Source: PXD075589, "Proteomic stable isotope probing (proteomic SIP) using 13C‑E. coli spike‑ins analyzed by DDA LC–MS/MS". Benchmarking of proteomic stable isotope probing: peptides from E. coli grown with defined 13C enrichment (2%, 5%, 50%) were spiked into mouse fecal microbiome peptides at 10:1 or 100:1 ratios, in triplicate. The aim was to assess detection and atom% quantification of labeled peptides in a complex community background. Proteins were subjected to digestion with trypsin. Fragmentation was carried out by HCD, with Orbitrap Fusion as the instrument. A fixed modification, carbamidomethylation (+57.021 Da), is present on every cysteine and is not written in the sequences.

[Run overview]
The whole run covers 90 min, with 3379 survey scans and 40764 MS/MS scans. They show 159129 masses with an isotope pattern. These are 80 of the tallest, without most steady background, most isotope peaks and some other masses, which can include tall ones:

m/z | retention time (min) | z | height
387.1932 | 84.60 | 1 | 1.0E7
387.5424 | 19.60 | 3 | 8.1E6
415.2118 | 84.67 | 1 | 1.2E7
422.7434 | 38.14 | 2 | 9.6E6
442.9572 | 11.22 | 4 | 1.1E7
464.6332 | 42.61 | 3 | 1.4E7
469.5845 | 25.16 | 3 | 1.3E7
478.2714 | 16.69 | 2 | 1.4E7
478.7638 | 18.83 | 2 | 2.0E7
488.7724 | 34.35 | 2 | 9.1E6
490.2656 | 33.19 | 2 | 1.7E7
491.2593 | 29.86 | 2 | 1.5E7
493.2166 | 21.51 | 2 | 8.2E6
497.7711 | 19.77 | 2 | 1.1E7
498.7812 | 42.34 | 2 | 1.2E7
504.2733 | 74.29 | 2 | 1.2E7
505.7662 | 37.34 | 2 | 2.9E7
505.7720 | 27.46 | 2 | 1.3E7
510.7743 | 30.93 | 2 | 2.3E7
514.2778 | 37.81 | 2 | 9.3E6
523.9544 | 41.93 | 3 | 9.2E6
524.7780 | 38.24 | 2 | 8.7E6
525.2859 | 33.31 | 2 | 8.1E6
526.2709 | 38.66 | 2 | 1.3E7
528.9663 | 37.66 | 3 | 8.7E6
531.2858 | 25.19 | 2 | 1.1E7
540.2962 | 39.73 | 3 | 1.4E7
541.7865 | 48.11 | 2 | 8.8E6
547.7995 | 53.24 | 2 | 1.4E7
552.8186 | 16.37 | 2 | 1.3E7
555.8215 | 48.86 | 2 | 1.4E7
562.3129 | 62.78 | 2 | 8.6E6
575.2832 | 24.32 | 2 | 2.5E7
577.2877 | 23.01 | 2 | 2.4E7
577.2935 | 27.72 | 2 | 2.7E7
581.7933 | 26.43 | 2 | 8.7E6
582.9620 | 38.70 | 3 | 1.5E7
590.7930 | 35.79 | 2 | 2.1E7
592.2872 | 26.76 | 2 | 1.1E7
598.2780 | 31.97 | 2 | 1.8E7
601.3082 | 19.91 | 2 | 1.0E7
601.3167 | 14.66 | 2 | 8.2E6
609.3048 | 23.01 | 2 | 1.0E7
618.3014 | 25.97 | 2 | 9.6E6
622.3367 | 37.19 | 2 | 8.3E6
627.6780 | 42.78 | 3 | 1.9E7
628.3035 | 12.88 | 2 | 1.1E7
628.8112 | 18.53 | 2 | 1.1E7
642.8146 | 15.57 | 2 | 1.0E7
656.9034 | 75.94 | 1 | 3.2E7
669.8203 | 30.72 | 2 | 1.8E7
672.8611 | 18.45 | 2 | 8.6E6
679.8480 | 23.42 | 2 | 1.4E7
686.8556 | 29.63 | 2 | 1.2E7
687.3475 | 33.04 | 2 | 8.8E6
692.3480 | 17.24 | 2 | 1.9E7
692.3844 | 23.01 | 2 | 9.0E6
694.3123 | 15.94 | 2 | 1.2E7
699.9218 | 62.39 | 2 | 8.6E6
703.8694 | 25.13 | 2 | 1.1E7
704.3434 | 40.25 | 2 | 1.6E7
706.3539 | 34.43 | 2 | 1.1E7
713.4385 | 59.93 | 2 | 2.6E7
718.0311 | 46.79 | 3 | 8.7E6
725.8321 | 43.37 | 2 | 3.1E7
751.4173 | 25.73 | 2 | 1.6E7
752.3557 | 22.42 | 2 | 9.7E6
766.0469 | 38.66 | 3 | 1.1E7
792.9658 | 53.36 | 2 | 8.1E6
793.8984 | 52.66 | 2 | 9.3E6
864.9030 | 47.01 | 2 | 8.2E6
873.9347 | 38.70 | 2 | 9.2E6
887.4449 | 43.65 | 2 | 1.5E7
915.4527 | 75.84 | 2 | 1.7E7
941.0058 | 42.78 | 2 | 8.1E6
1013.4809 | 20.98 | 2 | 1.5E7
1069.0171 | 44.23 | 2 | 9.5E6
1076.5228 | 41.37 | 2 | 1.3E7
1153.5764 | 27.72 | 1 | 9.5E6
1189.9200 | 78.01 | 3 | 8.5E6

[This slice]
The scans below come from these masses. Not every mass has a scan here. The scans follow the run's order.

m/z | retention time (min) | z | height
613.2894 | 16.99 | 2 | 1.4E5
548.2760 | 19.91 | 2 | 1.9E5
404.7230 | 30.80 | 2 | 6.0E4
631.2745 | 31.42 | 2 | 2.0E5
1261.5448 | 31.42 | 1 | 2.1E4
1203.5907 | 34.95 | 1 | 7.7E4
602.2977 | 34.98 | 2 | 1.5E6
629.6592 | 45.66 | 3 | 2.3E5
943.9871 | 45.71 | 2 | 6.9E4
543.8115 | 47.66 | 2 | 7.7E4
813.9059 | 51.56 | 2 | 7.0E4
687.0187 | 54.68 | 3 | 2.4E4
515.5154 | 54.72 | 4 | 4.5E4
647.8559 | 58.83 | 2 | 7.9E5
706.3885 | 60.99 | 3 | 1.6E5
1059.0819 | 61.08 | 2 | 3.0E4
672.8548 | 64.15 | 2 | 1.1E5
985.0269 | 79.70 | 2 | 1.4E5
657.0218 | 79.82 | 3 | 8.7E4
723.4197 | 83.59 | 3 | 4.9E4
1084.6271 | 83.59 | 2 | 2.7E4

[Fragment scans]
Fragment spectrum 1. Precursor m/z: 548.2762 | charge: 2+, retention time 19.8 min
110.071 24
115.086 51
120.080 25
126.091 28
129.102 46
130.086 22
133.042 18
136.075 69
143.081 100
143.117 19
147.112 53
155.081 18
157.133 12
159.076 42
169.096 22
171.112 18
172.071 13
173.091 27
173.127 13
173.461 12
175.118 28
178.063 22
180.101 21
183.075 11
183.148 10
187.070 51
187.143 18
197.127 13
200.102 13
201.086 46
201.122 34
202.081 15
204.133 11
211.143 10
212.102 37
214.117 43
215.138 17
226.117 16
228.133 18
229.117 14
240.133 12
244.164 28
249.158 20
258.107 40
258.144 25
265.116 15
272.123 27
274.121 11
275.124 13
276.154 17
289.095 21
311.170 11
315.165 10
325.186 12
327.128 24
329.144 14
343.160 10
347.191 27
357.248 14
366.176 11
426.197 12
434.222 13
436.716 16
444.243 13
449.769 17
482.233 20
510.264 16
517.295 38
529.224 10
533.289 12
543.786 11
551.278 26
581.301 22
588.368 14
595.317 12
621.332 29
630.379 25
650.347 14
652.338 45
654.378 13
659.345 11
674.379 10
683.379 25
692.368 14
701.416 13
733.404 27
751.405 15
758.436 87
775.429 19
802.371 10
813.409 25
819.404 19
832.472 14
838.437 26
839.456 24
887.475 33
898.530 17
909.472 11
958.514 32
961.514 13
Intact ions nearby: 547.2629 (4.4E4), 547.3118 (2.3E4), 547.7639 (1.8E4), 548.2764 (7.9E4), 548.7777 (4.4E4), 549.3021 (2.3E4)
Peak annotations:
mz,ion
175.118,y1 +R
482.233,y4 +YGS
595.317,y5 +I
838.437,y8 +ATA
909.472,y9 +A
187.070,b2 +DA
258.107,b3 +A
329.144,b4 +A
159.076,a2
136.075,immonium Y
First choice: DAAATAIYGSR
Certainty: medium

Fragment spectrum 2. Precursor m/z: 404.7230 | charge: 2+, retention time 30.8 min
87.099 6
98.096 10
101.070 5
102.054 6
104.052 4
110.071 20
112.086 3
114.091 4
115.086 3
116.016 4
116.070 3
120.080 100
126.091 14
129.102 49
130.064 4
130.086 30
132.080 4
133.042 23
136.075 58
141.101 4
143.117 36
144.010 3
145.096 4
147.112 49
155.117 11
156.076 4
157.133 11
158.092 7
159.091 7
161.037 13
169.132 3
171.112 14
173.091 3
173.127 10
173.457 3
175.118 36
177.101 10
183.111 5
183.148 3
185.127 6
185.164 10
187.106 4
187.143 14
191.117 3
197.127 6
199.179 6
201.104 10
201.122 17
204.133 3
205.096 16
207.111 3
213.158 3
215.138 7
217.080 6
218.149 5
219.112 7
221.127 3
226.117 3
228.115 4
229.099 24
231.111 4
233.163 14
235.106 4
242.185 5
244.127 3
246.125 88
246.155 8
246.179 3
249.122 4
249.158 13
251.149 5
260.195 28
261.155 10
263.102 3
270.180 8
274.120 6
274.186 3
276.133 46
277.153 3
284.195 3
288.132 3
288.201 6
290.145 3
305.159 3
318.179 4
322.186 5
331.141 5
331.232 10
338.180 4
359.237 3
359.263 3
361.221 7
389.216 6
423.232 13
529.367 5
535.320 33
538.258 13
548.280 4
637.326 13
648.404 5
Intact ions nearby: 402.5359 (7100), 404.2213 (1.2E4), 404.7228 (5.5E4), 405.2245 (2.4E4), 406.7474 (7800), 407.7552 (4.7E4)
Peak annotations:
mz,ion
147.112,y1 +K
260.195,y2 +I
331.232,y3 +A
535.320,y5 +GF
648.404,y6 +I
274.120,b2 +CI
331.141,b3 +G
129.102,y1-H2O
130.086,y1-NH3
242.185,y2-H2O
133.042,a1
246.125,a2
276.133,internal GFA
318.179,internal IGF
389.216,internal IGFA
120.080,immonium F
First choice: CIGFAIK
Certainty: high

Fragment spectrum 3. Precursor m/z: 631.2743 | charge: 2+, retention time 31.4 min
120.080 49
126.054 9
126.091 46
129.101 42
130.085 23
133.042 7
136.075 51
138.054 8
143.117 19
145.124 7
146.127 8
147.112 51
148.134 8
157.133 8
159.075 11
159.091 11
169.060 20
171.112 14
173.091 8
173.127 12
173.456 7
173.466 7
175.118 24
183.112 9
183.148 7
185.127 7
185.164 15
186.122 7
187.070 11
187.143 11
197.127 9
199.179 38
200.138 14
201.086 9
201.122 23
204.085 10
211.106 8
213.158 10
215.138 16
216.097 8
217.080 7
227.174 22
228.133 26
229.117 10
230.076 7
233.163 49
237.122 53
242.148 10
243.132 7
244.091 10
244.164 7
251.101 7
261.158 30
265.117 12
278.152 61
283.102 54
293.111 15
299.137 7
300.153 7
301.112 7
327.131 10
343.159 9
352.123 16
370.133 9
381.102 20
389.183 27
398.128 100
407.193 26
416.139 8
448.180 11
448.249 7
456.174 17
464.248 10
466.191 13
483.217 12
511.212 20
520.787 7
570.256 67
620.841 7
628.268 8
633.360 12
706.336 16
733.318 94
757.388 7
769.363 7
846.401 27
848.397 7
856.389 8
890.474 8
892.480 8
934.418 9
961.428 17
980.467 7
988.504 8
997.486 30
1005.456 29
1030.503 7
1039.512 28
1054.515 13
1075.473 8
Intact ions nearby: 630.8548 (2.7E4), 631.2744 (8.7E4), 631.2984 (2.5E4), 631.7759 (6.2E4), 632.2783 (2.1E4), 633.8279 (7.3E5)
Peak annotations:
mz,ion
147.112,y1 +K
278.152,y2 +M
407.193,y3 +E
570.256,y4 +Y
733.318,y5 +Y
846.401,y6 +L
961.428,y7 +D
1075.473,y8 +N
187.070,b2 +EG
301.112,b3 +N
416.139,b4 +D
129.101,y1-H2O
130.085,y1-NH3
389.183,y3-H2O
169.060,b2-H2O
283.102,b3-H2O
398.128,b4-H2O
511.212,b5-H2O
159.075,a2
343.159,internal NDL
456.174,internal YYE
136.075,immonium Y
First choice: EGNDLYYEMK
Certainty: high

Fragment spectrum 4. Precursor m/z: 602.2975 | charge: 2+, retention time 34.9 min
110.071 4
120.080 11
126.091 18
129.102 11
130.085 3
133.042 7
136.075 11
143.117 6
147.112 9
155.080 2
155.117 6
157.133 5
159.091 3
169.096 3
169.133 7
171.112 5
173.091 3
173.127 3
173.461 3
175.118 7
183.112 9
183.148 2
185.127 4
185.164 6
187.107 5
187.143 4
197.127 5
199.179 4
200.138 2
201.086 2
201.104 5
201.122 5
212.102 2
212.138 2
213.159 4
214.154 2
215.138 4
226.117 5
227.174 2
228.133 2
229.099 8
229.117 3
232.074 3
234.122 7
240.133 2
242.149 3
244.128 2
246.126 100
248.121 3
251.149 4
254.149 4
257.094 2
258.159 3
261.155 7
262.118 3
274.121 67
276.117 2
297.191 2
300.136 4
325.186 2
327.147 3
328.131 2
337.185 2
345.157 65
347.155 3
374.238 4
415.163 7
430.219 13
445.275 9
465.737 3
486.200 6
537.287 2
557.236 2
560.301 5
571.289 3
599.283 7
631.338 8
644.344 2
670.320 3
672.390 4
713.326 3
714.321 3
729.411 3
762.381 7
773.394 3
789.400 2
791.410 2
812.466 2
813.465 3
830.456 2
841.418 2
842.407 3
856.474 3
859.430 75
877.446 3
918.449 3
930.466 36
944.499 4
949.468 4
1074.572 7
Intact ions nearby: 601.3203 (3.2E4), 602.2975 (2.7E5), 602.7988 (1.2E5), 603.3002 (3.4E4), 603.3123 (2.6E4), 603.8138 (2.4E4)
Peak annotations:
mz,ion
147.112,y1 +K
261.155,y2 +N
374.238,y3 +L
445.275,y4 +A
560.301,y5 +D
631.338,y6 +A
762.381,y7 +M
859.430,y8 +P
430.219,y8++
930.466,y9 +A
465.737,y9++
274.121,b2 +CL
345.157,b3 +A
129.102,y1-H2O
130.085,y1-NH3
244.128,y2-NH3
841.418,y8-H2O
842.407,y8-NH3
327.147,b3-H2O
133.042,a1
246.126,a2
157.133,internal LA-CO
169.096,internal AP
185.127,internal LA
200.138,internal LN-CO
201.104,internal PM-CO
228.133,internal LN
229.099,internal PM
300.136,internal APM
415.163,internal PMAD
486.200,internal PMADA
599.283,internal PMADAL
First choice: CLAPMADALNK
Certainty: high

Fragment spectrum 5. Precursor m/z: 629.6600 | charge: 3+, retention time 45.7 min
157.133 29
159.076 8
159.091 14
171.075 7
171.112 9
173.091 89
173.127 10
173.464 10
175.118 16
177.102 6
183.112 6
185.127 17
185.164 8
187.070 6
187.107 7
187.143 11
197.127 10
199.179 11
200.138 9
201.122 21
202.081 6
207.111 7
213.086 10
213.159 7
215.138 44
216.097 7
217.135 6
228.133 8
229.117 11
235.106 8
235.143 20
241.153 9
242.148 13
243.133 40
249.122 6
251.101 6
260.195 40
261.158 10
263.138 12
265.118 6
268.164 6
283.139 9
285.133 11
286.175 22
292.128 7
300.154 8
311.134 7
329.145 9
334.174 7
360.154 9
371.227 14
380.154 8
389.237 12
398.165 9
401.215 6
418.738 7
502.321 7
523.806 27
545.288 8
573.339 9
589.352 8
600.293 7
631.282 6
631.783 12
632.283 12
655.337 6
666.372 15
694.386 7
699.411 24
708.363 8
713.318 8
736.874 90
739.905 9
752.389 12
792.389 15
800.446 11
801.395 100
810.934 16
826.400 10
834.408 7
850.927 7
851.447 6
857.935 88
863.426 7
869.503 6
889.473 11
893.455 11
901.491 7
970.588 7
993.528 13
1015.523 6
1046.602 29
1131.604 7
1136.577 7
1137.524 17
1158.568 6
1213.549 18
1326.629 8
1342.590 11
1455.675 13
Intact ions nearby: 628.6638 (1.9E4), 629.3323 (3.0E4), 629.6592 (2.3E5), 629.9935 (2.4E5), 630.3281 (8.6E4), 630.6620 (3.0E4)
Peak annotations:
mz,ion
260.195,y2 +LK
389.237,y3 +E
502.321,y4 +I
589.352,y5 +S
889.473,y7 +NW
1158.568,y10 +PGD
708.363,y12++ +TR
736.874,y13++ +G
801.395,y14++ +E
857.935,y15++ +L
893.455,y16++ +A
173.091,b2 +TA
286.175,b3 +L
371.227,y3-H2O
792.389,y14-H2O++
268.164,b3-H2O
300.154,internal LEG
159.091,immonium W
First choice: TALEGTRPGDNWSIELK
Certainty: high

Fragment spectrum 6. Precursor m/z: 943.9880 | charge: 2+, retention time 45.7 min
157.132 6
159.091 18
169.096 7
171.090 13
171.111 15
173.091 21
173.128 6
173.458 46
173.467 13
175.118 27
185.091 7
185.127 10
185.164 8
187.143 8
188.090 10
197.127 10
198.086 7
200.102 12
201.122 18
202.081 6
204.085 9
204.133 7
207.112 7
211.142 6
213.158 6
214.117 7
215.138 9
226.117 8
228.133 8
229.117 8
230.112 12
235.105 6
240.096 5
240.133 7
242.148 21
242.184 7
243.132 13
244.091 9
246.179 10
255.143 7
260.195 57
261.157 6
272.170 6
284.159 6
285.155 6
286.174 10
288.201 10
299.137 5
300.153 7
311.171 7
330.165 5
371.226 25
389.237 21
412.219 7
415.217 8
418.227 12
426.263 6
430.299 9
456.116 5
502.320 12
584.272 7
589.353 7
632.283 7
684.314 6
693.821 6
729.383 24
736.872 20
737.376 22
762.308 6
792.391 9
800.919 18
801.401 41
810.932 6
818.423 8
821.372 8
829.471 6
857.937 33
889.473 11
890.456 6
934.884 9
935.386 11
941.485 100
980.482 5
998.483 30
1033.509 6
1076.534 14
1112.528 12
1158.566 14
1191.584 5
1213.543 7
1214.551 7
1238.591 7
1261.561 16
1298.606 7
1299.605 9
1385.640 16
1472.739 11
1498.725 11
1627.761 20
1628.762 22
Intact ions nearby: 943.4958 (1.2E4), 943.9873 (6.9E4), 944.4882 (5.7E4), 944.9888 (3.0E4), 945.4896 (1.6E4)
The same neutral mass as scan 5, in a different charge state and at about the same time. The peaks in common include that scan's y3, y4, y5, y7, y10, y13++, y14++ and y15++.
Peak annotations:
mz,ion
260.195,y2 +LK
389.237,y3 +E
502.320,y4 +I
589.353,y5 +S
889.473,y7 +NW
1158.566,y10 +PGD
1472.739,y13 +GTR
736.872,y13++
801.401,y14++ +E
857.937,y15++ +L
173.091,b2 +TA
286.174,b3 +L
415.217,b4 +E
729.383,b7 +GTR
998.483,b10 +PGD
1112.528,b11 +N
1298.606,b12 +W
1385.640,b13 +S
1498.725,b14 +I
1627.761,b15 +E
242.184,y2-H2O
371.226,y3-H2O
792.391,y14-H2O++
980.482,b10-H2O
684.314,b13-H2O++
300.153,internal LEG
330.165,internal SIE
159.091,immonium W
737.376,y13++ isotope
1299.605,b12 isotope
1628.762,b15 isotope
First choice: TALEGTRPGDNWSIELK
Certainty: high

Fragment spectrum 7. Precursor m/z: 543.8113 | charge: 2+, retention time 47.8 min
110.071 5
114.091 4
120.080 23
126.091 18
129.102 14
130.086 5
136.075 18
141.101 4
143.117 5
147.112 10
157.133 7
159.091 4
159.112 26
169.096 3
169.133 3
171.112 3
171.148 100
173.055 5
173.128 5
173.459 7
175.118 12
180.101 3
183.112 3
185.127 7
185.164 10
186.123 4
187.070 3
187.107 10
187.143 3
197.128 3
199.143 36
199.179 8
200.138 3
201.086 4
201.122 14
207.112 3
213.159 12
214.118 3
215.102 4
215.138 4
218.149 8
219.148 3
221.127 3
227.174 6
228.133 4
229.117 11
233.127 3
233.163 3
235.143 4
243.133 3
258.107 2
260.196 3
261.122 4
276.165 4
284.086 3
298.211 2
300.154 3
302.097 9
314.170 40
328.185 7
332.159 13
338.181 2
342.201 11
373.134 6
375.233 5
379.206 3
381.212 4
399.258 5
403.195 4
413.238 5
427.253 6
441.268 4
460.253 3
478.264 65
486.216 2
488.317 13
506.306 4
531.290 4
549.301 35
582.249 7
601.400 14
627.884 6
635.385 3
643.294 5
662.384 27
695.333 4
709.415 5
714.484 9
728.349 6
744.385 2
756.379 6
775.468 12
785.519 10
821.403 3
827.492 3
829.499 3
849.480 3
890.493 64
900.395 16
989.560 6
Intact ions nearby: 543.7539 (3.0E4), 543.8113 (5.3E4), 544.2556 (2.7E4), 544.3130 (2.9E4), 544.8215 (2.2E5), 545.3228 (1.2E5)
Peak annotations:
mz,ion
175.118,y1 +R
276.165,y2 +T
375.233,y3 +V
488.317,y4 +L
601.400,y5 +L
714.484,y6 +L
785.519,y7 +A
173.055,b2 +DG
302.097,b3 +E
373.134,b4 +A
486.216,b5 +L
284.086,b3-H2O
First choice: DGEALLLVTR
Certainty: fairly high

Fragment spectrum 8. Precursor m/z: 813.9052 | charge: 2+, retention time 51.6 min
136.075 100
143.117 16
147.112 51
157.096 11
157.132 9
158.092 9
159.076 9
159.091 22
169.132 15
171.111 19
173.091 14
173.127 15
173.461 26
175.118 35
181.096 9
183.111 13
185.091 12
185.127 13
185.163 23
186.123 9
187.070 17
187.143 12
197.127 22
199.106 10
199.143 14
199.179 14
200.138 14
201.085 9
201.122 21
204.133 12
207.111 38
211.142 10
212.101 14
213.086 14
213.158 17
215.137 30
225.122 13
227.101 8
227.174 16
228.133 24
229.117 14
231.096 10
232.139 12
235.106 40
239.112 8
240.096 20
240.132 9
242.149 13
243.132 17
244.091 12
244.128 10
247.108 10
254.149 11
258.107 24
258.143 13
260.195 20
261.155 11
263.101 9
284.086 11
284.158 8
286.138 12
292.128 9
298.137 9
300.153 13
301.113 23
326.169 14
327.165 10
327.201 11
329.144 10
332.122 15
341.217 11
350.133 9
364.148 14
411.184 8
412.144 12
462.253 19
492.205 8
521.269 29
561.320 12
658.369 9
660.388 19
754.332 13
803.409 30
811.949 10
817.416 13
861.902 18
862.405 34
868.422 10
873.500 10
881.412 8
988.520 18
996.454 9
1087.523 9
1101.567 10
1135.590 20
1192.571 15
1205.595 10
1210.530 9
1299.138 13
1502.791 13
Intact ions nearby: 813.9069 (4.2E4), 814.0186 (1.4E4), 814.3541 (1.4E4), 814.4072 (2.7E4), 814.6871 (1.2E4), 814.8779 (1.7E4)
Peak annotations:
mz,ion
147.112,y1 +K
260.195,y2 +I
462.253,y4 +SD
561.320,y5 +V
660.388,y6 +V
873.500,y8 +NV
988.520,y9 +D
1135.590,y10 +F
235.106,b2 +YA
364.148,b3 +E
492.205,b4 +Q
207.111,a2
329.144,internal AEQ
136.075,immonium Y
First choice: YAEQFDNVVVSDIK
Certainty: high

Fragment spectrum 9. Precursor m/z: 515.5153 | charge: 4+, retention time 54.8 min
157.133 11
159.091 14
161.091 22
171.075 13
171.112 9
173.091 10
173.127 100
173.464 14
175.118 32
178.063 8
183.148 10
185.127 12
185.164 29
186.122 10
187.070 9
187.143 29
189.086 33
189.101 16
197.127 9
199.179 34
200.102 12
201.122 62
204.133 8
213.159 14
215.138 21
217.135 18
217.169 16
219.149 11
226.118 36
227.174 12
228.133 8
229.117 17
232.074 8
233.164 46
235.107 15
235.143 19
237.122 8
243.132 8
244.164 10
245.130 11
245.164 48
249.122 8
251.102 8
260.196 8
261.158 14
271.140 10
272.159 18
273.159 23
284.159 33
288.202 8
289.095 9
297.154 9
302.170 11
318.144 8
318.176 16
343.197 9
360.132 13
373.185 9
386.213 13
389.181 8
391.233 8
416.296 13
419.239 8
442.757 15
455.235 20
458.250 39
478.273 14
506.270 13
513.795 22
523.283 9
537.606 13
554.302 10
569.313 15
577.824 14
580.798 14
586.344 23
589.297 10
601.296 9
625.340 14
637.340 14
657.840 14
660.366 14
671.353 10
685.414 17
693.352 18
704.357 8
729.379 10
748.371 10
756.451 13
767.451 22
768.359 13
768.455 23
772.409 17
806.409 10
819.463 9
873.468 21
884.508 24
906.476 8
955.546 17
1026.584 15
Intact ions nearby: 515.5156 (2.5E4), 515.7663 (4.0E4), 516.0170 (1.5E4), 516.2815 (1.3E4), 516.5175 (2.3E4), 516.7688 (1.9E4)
Peak annotations:
mz,ion
204.133,y2 +GK
318.176,y3 +N
455.235,y4 +H
554.302,y5 +V
625.340,y6 +A
772.409,y7 +F
693.352,y12++
537.606,y14+++ +PQ
189.086,b2 +ST
302.170,b3 +I
186.122,y2-H2O
748.371,y13-H2O++
171.075,b2-H2O
284.159,b3-H2O
161.091,a2
First choice: STIFPQFVEHTFAVHNGK
Certainty: high

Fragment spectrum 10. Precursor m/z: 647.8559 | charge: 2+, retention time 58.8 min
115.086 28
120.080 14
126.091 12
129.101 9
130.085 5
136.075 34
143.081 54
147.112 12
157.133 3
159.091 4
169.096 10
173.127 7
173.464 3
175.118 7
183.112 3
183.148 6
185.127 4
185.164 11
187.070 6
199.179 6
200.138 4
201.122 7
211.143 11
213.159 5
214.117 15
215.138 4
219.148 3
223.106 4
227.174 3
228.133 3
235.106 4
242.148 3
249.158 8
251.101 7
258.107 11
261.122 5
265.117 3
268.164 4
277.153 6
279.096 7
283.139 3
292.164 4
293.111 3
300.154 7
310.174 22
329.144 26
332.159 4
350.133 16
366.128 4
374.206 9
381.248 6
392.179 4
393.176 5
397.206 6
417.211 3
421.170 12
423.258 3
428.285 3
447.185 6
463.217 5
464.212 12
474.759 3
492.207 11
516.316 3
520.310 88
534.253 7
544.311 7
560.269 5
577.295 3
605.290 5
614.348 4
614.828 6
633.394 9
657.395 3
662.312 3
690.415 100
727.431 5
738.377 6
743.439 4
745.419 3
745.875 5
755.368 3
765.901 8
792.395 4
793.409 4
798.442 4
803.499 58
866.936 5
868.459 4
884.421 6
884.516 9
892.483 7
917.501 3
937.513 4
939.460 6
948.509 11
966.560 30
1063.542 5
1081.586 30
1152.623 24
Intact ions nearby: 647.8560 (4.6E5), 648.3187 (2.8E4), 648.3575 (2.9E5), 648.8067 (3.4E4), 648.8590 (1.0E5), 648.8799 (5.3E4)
Peak annotations:
mz,ion
147.112,y1 +K
310.174,y2 +Y
423.258,y3 +L
520.310,y4 +P
633.394,y5 +L
690.415,y6 +G
803.499,y7 +L
966.560,y8 +Y
1081.586,y9 +D
1152.623,y10 +A
143.081,b2 +AA
214.117,b3 +A
329.144,b4 +D
492.207,b5 +Y
605.290,b6 +L
662.312,b7 +G
129.101,y1-H2O
130.085,y1-NH3
292.164,y2-H2O
115.086,a2
464.212,a5
577.295,a6
183.148,internal LP-CO
187.070,internal AD
211.143,internal LP
249.158,internal YL-CO
251.101,internal DY-CO
258.107,internal AAD
268.164,internal GLP
277.153,internal YL
279.096,internal DY
350.133,internal ADY
374.206,internal PLY
381.248,internal LGLP
392.179,internal DYL
421.170,internal AADY
463.217,internal ADYL
136.075,immonium Y
First choice: AAADYLGLPLYK
Certainty: medium

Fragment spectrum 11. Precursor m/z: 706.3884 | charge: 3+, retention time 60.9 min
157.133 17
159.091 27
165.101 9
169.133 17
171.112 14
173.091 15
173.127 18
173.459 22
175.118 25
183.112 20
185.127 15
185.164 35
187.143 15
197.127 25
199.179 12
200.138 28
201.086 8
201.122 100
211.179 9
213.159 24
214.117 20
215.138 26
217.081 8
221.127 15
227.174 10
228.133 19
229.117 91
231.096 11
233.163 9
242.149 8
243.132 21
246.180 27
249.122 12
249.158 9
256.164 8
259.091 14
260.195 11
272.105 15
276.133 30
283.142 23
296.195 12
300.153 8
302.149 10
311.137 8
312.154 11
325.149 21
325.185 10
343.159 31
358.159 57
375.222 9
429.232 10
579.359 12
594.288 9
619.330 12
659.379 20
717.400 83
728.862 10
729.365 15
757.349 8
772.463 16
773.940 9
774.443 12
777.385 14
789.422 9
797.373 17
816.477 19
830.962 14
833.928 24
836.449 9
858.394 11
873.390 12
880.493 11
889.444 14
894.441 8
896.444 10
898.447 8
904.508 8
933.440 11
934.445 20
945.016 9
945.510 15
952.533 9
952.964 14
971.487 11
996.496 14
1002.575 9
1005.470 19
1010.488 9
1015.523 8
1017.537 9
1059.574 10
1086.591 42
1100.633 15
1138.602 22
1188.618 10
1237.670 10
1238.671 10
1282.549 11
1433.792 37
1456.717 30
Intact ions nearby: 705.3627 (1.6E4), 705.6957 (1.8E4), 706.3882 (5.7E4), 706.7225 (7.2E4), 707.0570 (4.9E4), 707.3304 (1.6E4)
Peak annotations:
mz,ion
246.180,y2 +VK
375.222,y3 +E
952.533,y8
1138.602,y10 +GE
1237.670,y11 +V
1433.792,y13 +PV
717.400,y13++
773.940,y14++ +L
830.962,y15++ +N
880.493,y16++ +V
945.016,y17++ +E
229.117,b2 +VE
358.159,b3 +E
201.122,a2
256.164,internal VVG
296.195,internal PVV
325.149,internal EVN-H2O
325.185,internal NLP
343.159,internal EVN
774.443,y14++ isotope
945.510,y17++ isotope
1238.671,y11 isotope
First choice: VEEVNLPVVGEHEVLVEVK
Certainty: high

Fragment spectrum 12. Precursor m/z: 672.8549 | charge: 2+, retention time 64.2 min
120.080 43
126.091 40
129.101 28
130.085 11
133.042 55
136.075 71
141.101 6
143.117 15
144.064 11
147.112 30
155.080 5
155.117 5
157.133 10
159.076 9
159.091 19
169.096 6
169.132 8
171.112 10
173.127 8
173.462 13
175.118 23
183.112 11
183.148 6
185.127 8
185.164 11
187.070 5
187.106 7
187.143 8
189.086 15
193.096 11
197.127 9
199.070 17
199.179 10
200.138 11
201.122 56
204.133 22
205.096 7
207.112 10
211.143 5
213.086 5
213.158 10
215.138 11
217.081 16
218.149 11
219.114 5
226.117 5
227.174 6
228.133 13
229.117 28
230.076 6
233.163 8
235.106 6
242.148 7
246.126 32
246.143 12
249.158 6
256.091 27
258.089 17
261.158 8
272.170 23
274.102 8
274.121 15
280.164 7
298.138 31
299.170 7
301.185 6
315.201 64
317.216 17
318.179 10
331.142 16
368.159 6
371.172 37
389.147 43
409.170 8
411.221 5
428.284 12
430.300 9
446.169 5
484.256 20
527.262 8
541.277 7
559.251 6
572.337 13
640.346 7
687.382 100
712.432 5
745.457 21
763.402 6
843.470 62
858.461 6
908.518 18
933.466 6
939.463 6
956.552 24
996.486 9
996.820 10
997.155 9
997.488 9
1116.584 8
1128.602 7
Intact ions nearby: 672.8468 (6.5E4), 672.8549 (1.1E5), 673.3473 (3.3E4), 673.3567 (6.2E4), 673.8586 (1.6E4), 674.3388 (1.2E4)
Peak annotations:
mz,ion
147.112,y1 +K
204.133,y2 +G
317.216,y3 +L
430.300,y4 +I
687.382,y6 +PC
843.470,y8 +GV
956.552,y9 +I
1116.584,y10 +C
229.117,b2 +DL
389.147,b3 +C
559.251,b5 +IG
129.101,y1-H2O
130.085,y1-NH3
187.106,y2-NH3
201.122,a2
331.142,internal CIG
371.172,internal PCI
484.256,internal PCIL
541.277,internal PCILG
133.042,immonium C(cam)
First choice: DLCIGVPCILGK
Certainty: high
Probably mixed in: DTGYYGFLLPAK (2+), giving b2 217.081, y2 218.149, b3 274.102, y3 315.201, y4 428.284, y7 745.457, y8 908.518, y10 1128.602

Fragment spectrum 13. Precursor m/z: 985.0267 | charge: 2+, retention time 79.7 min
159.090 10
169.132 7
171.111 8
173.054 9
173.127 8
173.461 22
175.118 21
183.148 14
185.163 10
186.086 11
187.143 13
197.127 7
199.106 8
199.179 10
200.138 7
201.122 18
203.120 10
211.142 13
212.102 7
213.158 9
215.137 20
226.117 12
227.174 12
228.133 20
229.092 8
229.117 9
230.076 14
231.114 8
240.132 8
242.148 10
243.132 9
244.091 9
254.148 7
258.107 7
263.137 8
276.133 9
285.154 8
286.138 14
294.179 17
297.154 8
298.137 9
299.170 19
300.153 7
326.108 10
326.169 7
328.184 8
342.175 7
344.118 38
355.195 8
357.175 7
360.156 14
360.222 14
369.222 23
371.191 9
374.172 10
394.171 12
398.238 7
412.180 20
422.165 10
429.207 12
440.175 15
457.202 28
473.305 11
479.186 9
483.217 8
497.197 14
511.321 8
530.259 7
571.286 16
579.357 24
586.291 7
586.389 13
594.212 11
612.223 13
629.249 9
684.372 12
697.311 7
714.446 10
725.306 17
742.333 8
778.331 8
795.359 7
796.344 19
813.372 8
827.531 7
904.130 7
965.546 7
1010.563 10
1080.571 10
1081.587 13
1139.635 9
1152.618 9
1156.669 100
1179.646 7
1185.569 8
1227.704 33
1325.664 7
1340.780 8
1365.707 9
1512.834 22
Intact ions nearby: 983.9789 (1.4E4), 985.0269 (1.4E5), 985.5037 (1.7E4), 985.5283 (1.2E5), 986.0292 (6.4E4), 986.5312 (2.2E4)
Peak annotations:
mz,ion
360.222,y3 +NVK
473.305,y4 +L
586.389,y5 +L
714.446,y6 +Q
827.531,y7 +L
1156.669,y10 +PTM
1227.704,y11 +A
1340.780,y12 +L
1512.834,y14 +GD
173.054,b2 +DG
230.076,b3 +G
344.118,b4 +N
457.202,b5 +L
629.249,b7 +GD
742.333,b8 +L
813.372,b9 +A
1139.635,y10-NH3
326.108,b4-H2O
440.175,b5-NH3
497.197,b6-NH3
612.223,b7-NH3
725.306,b8-NH3
795.359,b9-H2O
796.344,b9-NH3
429.207,a5
229.092,internal GGN
285.154,internal GNL
286.138,internal LGD
300.153,internal DLA
342.175,internal GGNL
357.175,internal GDLA
571.286,internal PTMLQ
684.372,internal PTMLQL
First choice: DGGNLGDLAPTMLQLLNVK
Certainty: high

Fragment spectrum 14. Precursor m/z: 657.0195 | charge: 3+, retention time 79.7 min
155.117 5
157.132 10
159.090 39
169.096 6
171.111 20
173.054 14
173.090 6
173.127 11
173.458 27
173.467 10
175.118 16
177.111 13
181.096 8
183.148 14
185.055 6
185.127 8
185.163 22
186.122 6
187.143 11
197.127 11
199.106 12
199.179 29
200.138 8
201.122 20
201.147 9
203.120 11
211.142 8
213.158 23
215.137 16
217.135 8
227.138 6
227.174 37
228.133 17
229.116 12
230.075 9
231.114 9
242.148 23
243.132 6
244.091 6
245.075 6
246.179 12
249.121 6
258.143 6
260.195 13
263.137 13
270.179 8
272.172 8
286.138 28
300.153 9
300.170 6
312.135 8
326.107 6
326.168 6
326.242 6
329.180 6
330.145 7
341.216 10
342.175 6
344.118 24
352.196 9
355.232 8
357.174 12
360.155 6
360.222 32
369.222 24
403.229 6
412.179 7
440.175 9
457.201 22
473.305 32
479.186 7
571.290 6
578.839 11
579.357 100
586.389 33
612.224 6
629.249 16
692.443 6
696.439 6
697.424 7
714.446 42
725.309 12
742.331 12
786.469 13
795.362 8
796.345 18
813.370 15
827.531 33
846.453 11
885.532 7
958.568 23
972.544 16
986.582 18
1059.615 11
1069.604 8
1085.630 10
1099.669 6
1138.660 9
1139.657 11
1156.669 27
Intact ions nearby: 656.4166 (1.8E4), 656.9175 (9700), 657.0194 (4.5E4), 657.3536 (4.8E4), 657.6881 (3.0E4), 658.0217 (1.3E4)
The same neutral mass as scan 13, in a different charge state and at about the same time. The peaks in common include scan 13's b8, b9, y3, y4, y5, y6, y7 and y10.
Peak annotations:
mz,ion
246.179,y2 +VK
360.222,y3 +N
473.305,y4 +L
586.389,y5 +L
714.446,y6 +Q
827.531,y7 +L
958.568,y8 +M
1059.615,y9 +T
1156.669,y10 +P
578.839,y10++
173.054,b2 +DG
230.075,b3 +G
344.118,b4 +N
457.201,b5 +L
629.249,b7 +GD
742.331,b8 +L
813.370,b9 +A
697.424,y6-NH3
1138.660,y10-H2O
326.107,b4-H2O
440.175,b5-NH3
612.224,b7-NH3
725.309,b8-NH3
795.362,b9-H2O
796.345,b9-NH3
286.138,internal LGD
300.153,internal DLA
312.135,internal PTM-H2O
330.145,internal PTM
341.216,internal LLN
342.175,internal GGNL
355.232,internal LQL
357.174,internal GDLA
571.290,internal PTMLQ
1139.657,y10-H2O isotope
First choice: DGGNLGDLAPTMLQLLNVK
Certainty: high

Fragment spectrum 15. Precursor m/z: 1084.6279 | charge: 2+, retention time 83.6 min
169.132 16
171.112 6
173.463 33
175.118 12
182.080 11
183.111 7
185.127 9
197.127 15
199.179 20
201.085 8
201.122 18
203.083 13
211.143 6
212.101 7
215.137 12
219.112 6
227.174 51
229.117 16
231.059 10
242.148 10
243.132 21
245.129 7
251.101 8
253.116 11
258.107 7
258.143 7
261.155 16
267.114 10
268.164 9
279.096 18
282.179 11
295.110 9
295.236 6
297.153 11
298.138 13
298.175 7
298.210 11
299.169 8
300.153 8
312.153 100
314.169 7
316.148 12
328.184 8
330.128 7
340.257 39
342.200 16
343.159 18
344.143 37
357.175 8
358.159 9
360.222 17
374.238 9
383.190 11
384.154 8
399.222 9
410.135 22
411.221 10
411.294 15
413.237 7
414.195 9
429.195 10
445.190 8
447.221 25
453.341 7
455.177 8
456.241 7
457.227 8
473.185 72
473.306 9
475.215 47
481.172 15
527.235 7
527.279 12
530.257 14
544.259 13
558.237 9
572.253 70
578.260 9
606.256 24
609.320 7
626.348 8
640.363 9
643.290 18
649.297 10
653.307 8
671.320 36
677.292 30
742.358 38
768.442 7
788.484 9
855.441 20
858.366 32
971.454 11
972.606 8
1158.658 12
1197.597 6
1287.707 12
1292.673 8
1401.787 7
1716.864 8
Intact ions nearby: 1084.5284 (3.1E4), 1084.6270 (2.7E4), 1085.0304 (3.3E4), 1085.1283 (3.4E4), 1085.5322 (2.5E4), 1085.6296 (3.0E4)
Peak annotations:
mz,ion
261.155,y2 +NK
374.238,y3 +I
473.306,y4 +V
788.484,y7 +TTL
972.606,y9 +AL
1158.658,y11 +GE
1287.707,y12 +E
227.174,b2 +LL
340.257,b3 +I
453.341,b4 +I
768.442,b7 +AED
199.179,a2
First choice: LLIIAEDIEGEALTTLVINK
Certainty: fairly high

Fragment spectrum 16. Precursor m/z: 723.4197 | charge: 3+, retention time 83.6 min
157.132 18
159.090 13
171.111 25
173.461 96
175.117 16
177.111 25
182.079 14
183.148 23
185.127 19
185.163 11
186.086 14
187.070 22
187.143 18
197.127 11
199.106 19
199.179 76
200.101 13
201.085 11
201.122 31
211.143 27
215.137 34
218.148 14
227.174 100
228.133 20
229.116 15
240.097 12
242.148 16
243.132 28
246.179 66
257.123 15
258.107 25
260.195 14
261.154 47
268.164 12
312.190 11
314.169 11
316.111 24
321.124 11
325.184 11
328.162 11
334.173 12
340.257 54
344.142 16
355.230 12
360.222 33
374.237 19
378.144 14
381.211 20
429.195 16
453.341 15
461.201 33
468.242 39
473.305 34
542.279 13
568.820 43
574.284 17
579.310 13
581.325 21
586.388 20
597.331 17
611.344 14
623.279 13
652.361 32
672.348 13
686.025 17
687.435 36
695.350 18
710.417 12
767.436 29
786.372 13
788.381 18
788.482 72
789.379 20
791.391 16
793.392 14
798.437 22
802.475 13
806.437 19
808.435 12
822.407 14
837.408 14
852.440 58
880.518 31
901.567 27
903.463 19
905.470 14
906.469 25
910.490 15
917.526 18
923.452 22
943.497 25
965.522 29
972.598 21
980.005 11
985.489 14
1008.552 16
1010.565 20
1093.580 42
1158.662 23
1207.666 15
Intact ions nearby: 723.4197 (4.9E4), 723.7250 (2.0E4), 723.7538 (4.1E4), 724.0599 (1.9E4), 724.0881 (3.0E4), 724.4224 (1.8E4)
Same neutral mass as scan 15, in a different charge state and at about the same time. The peaks in common include scan 15's b3, b4, y2, y3, y4, y7, y9 and y11.
Peak annotations:
mz,ion
261.154,y2 +NK
374.237,y3 +I
473.305,y4 +V
586.388,y5 +L
687.435,y6 +T
788.482,y7 +T
901.567,y8 +L
972.598,y9 +A
1158.662,y11 +GE
227.174,b2 +LL
340.257,b3 +I
453.341,b4 +I
1010.565,b9
199.179,a2
240.097,internal GEA-H2O
258.107,internal GEA
314.169,internal IAE
316.111,internal AED
429.195,internal IAED
First choice: LLIIAEDIEGEALTTLVINK
Certainty: high

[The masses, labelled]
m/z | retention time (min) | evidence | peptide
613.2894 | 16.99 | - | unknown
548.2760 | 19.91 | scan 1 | DAAATAIYGSR (uncertain)
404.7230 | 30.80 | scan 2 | CIGFAIK
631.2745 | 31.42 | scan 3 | EGNDLYYEMK
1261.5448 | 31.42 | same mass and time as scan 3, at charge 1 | EGNDLYYEMK
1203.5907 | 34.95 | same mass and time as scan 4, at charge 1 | CLAPMADALNK
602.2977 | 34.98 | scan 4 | CLAPMADALNK
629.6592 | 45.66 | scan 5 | TALEGTRPGDNWSIELK
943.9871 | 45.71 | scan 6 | TALEGTRPGDNWSIELK
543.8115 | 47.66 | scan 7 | DGEALLLVTR
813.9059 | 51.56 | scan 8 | YAEQFDNVVVSDIK
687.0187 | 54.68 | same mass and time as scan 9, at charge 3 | STIFPQFVEHTFAVHNGK
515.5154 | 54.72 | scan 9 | STIFPQFVEHTFAVHNGK
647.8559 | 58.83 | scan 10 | AAADYLGLPLYK (uncertain)
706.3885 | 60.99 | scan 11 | VEEVNLPVVGEHEVLVEVK
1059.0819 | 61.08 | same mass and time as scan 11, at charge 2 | VEEVNLPVVGEHEVLVEVK
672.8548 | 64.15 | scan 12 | DLCIGVPCILGK
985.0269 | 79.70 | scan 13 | DGGNLGDLAPTMLQLLNVK
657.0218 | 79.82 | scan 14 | DGGNLGDLAPTMLQLLNVK
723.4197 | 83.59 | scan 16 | LLIIAEDIEGEALTTLVINK
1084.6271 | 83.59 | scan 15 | LLIIAEDIEGEALTTLVINK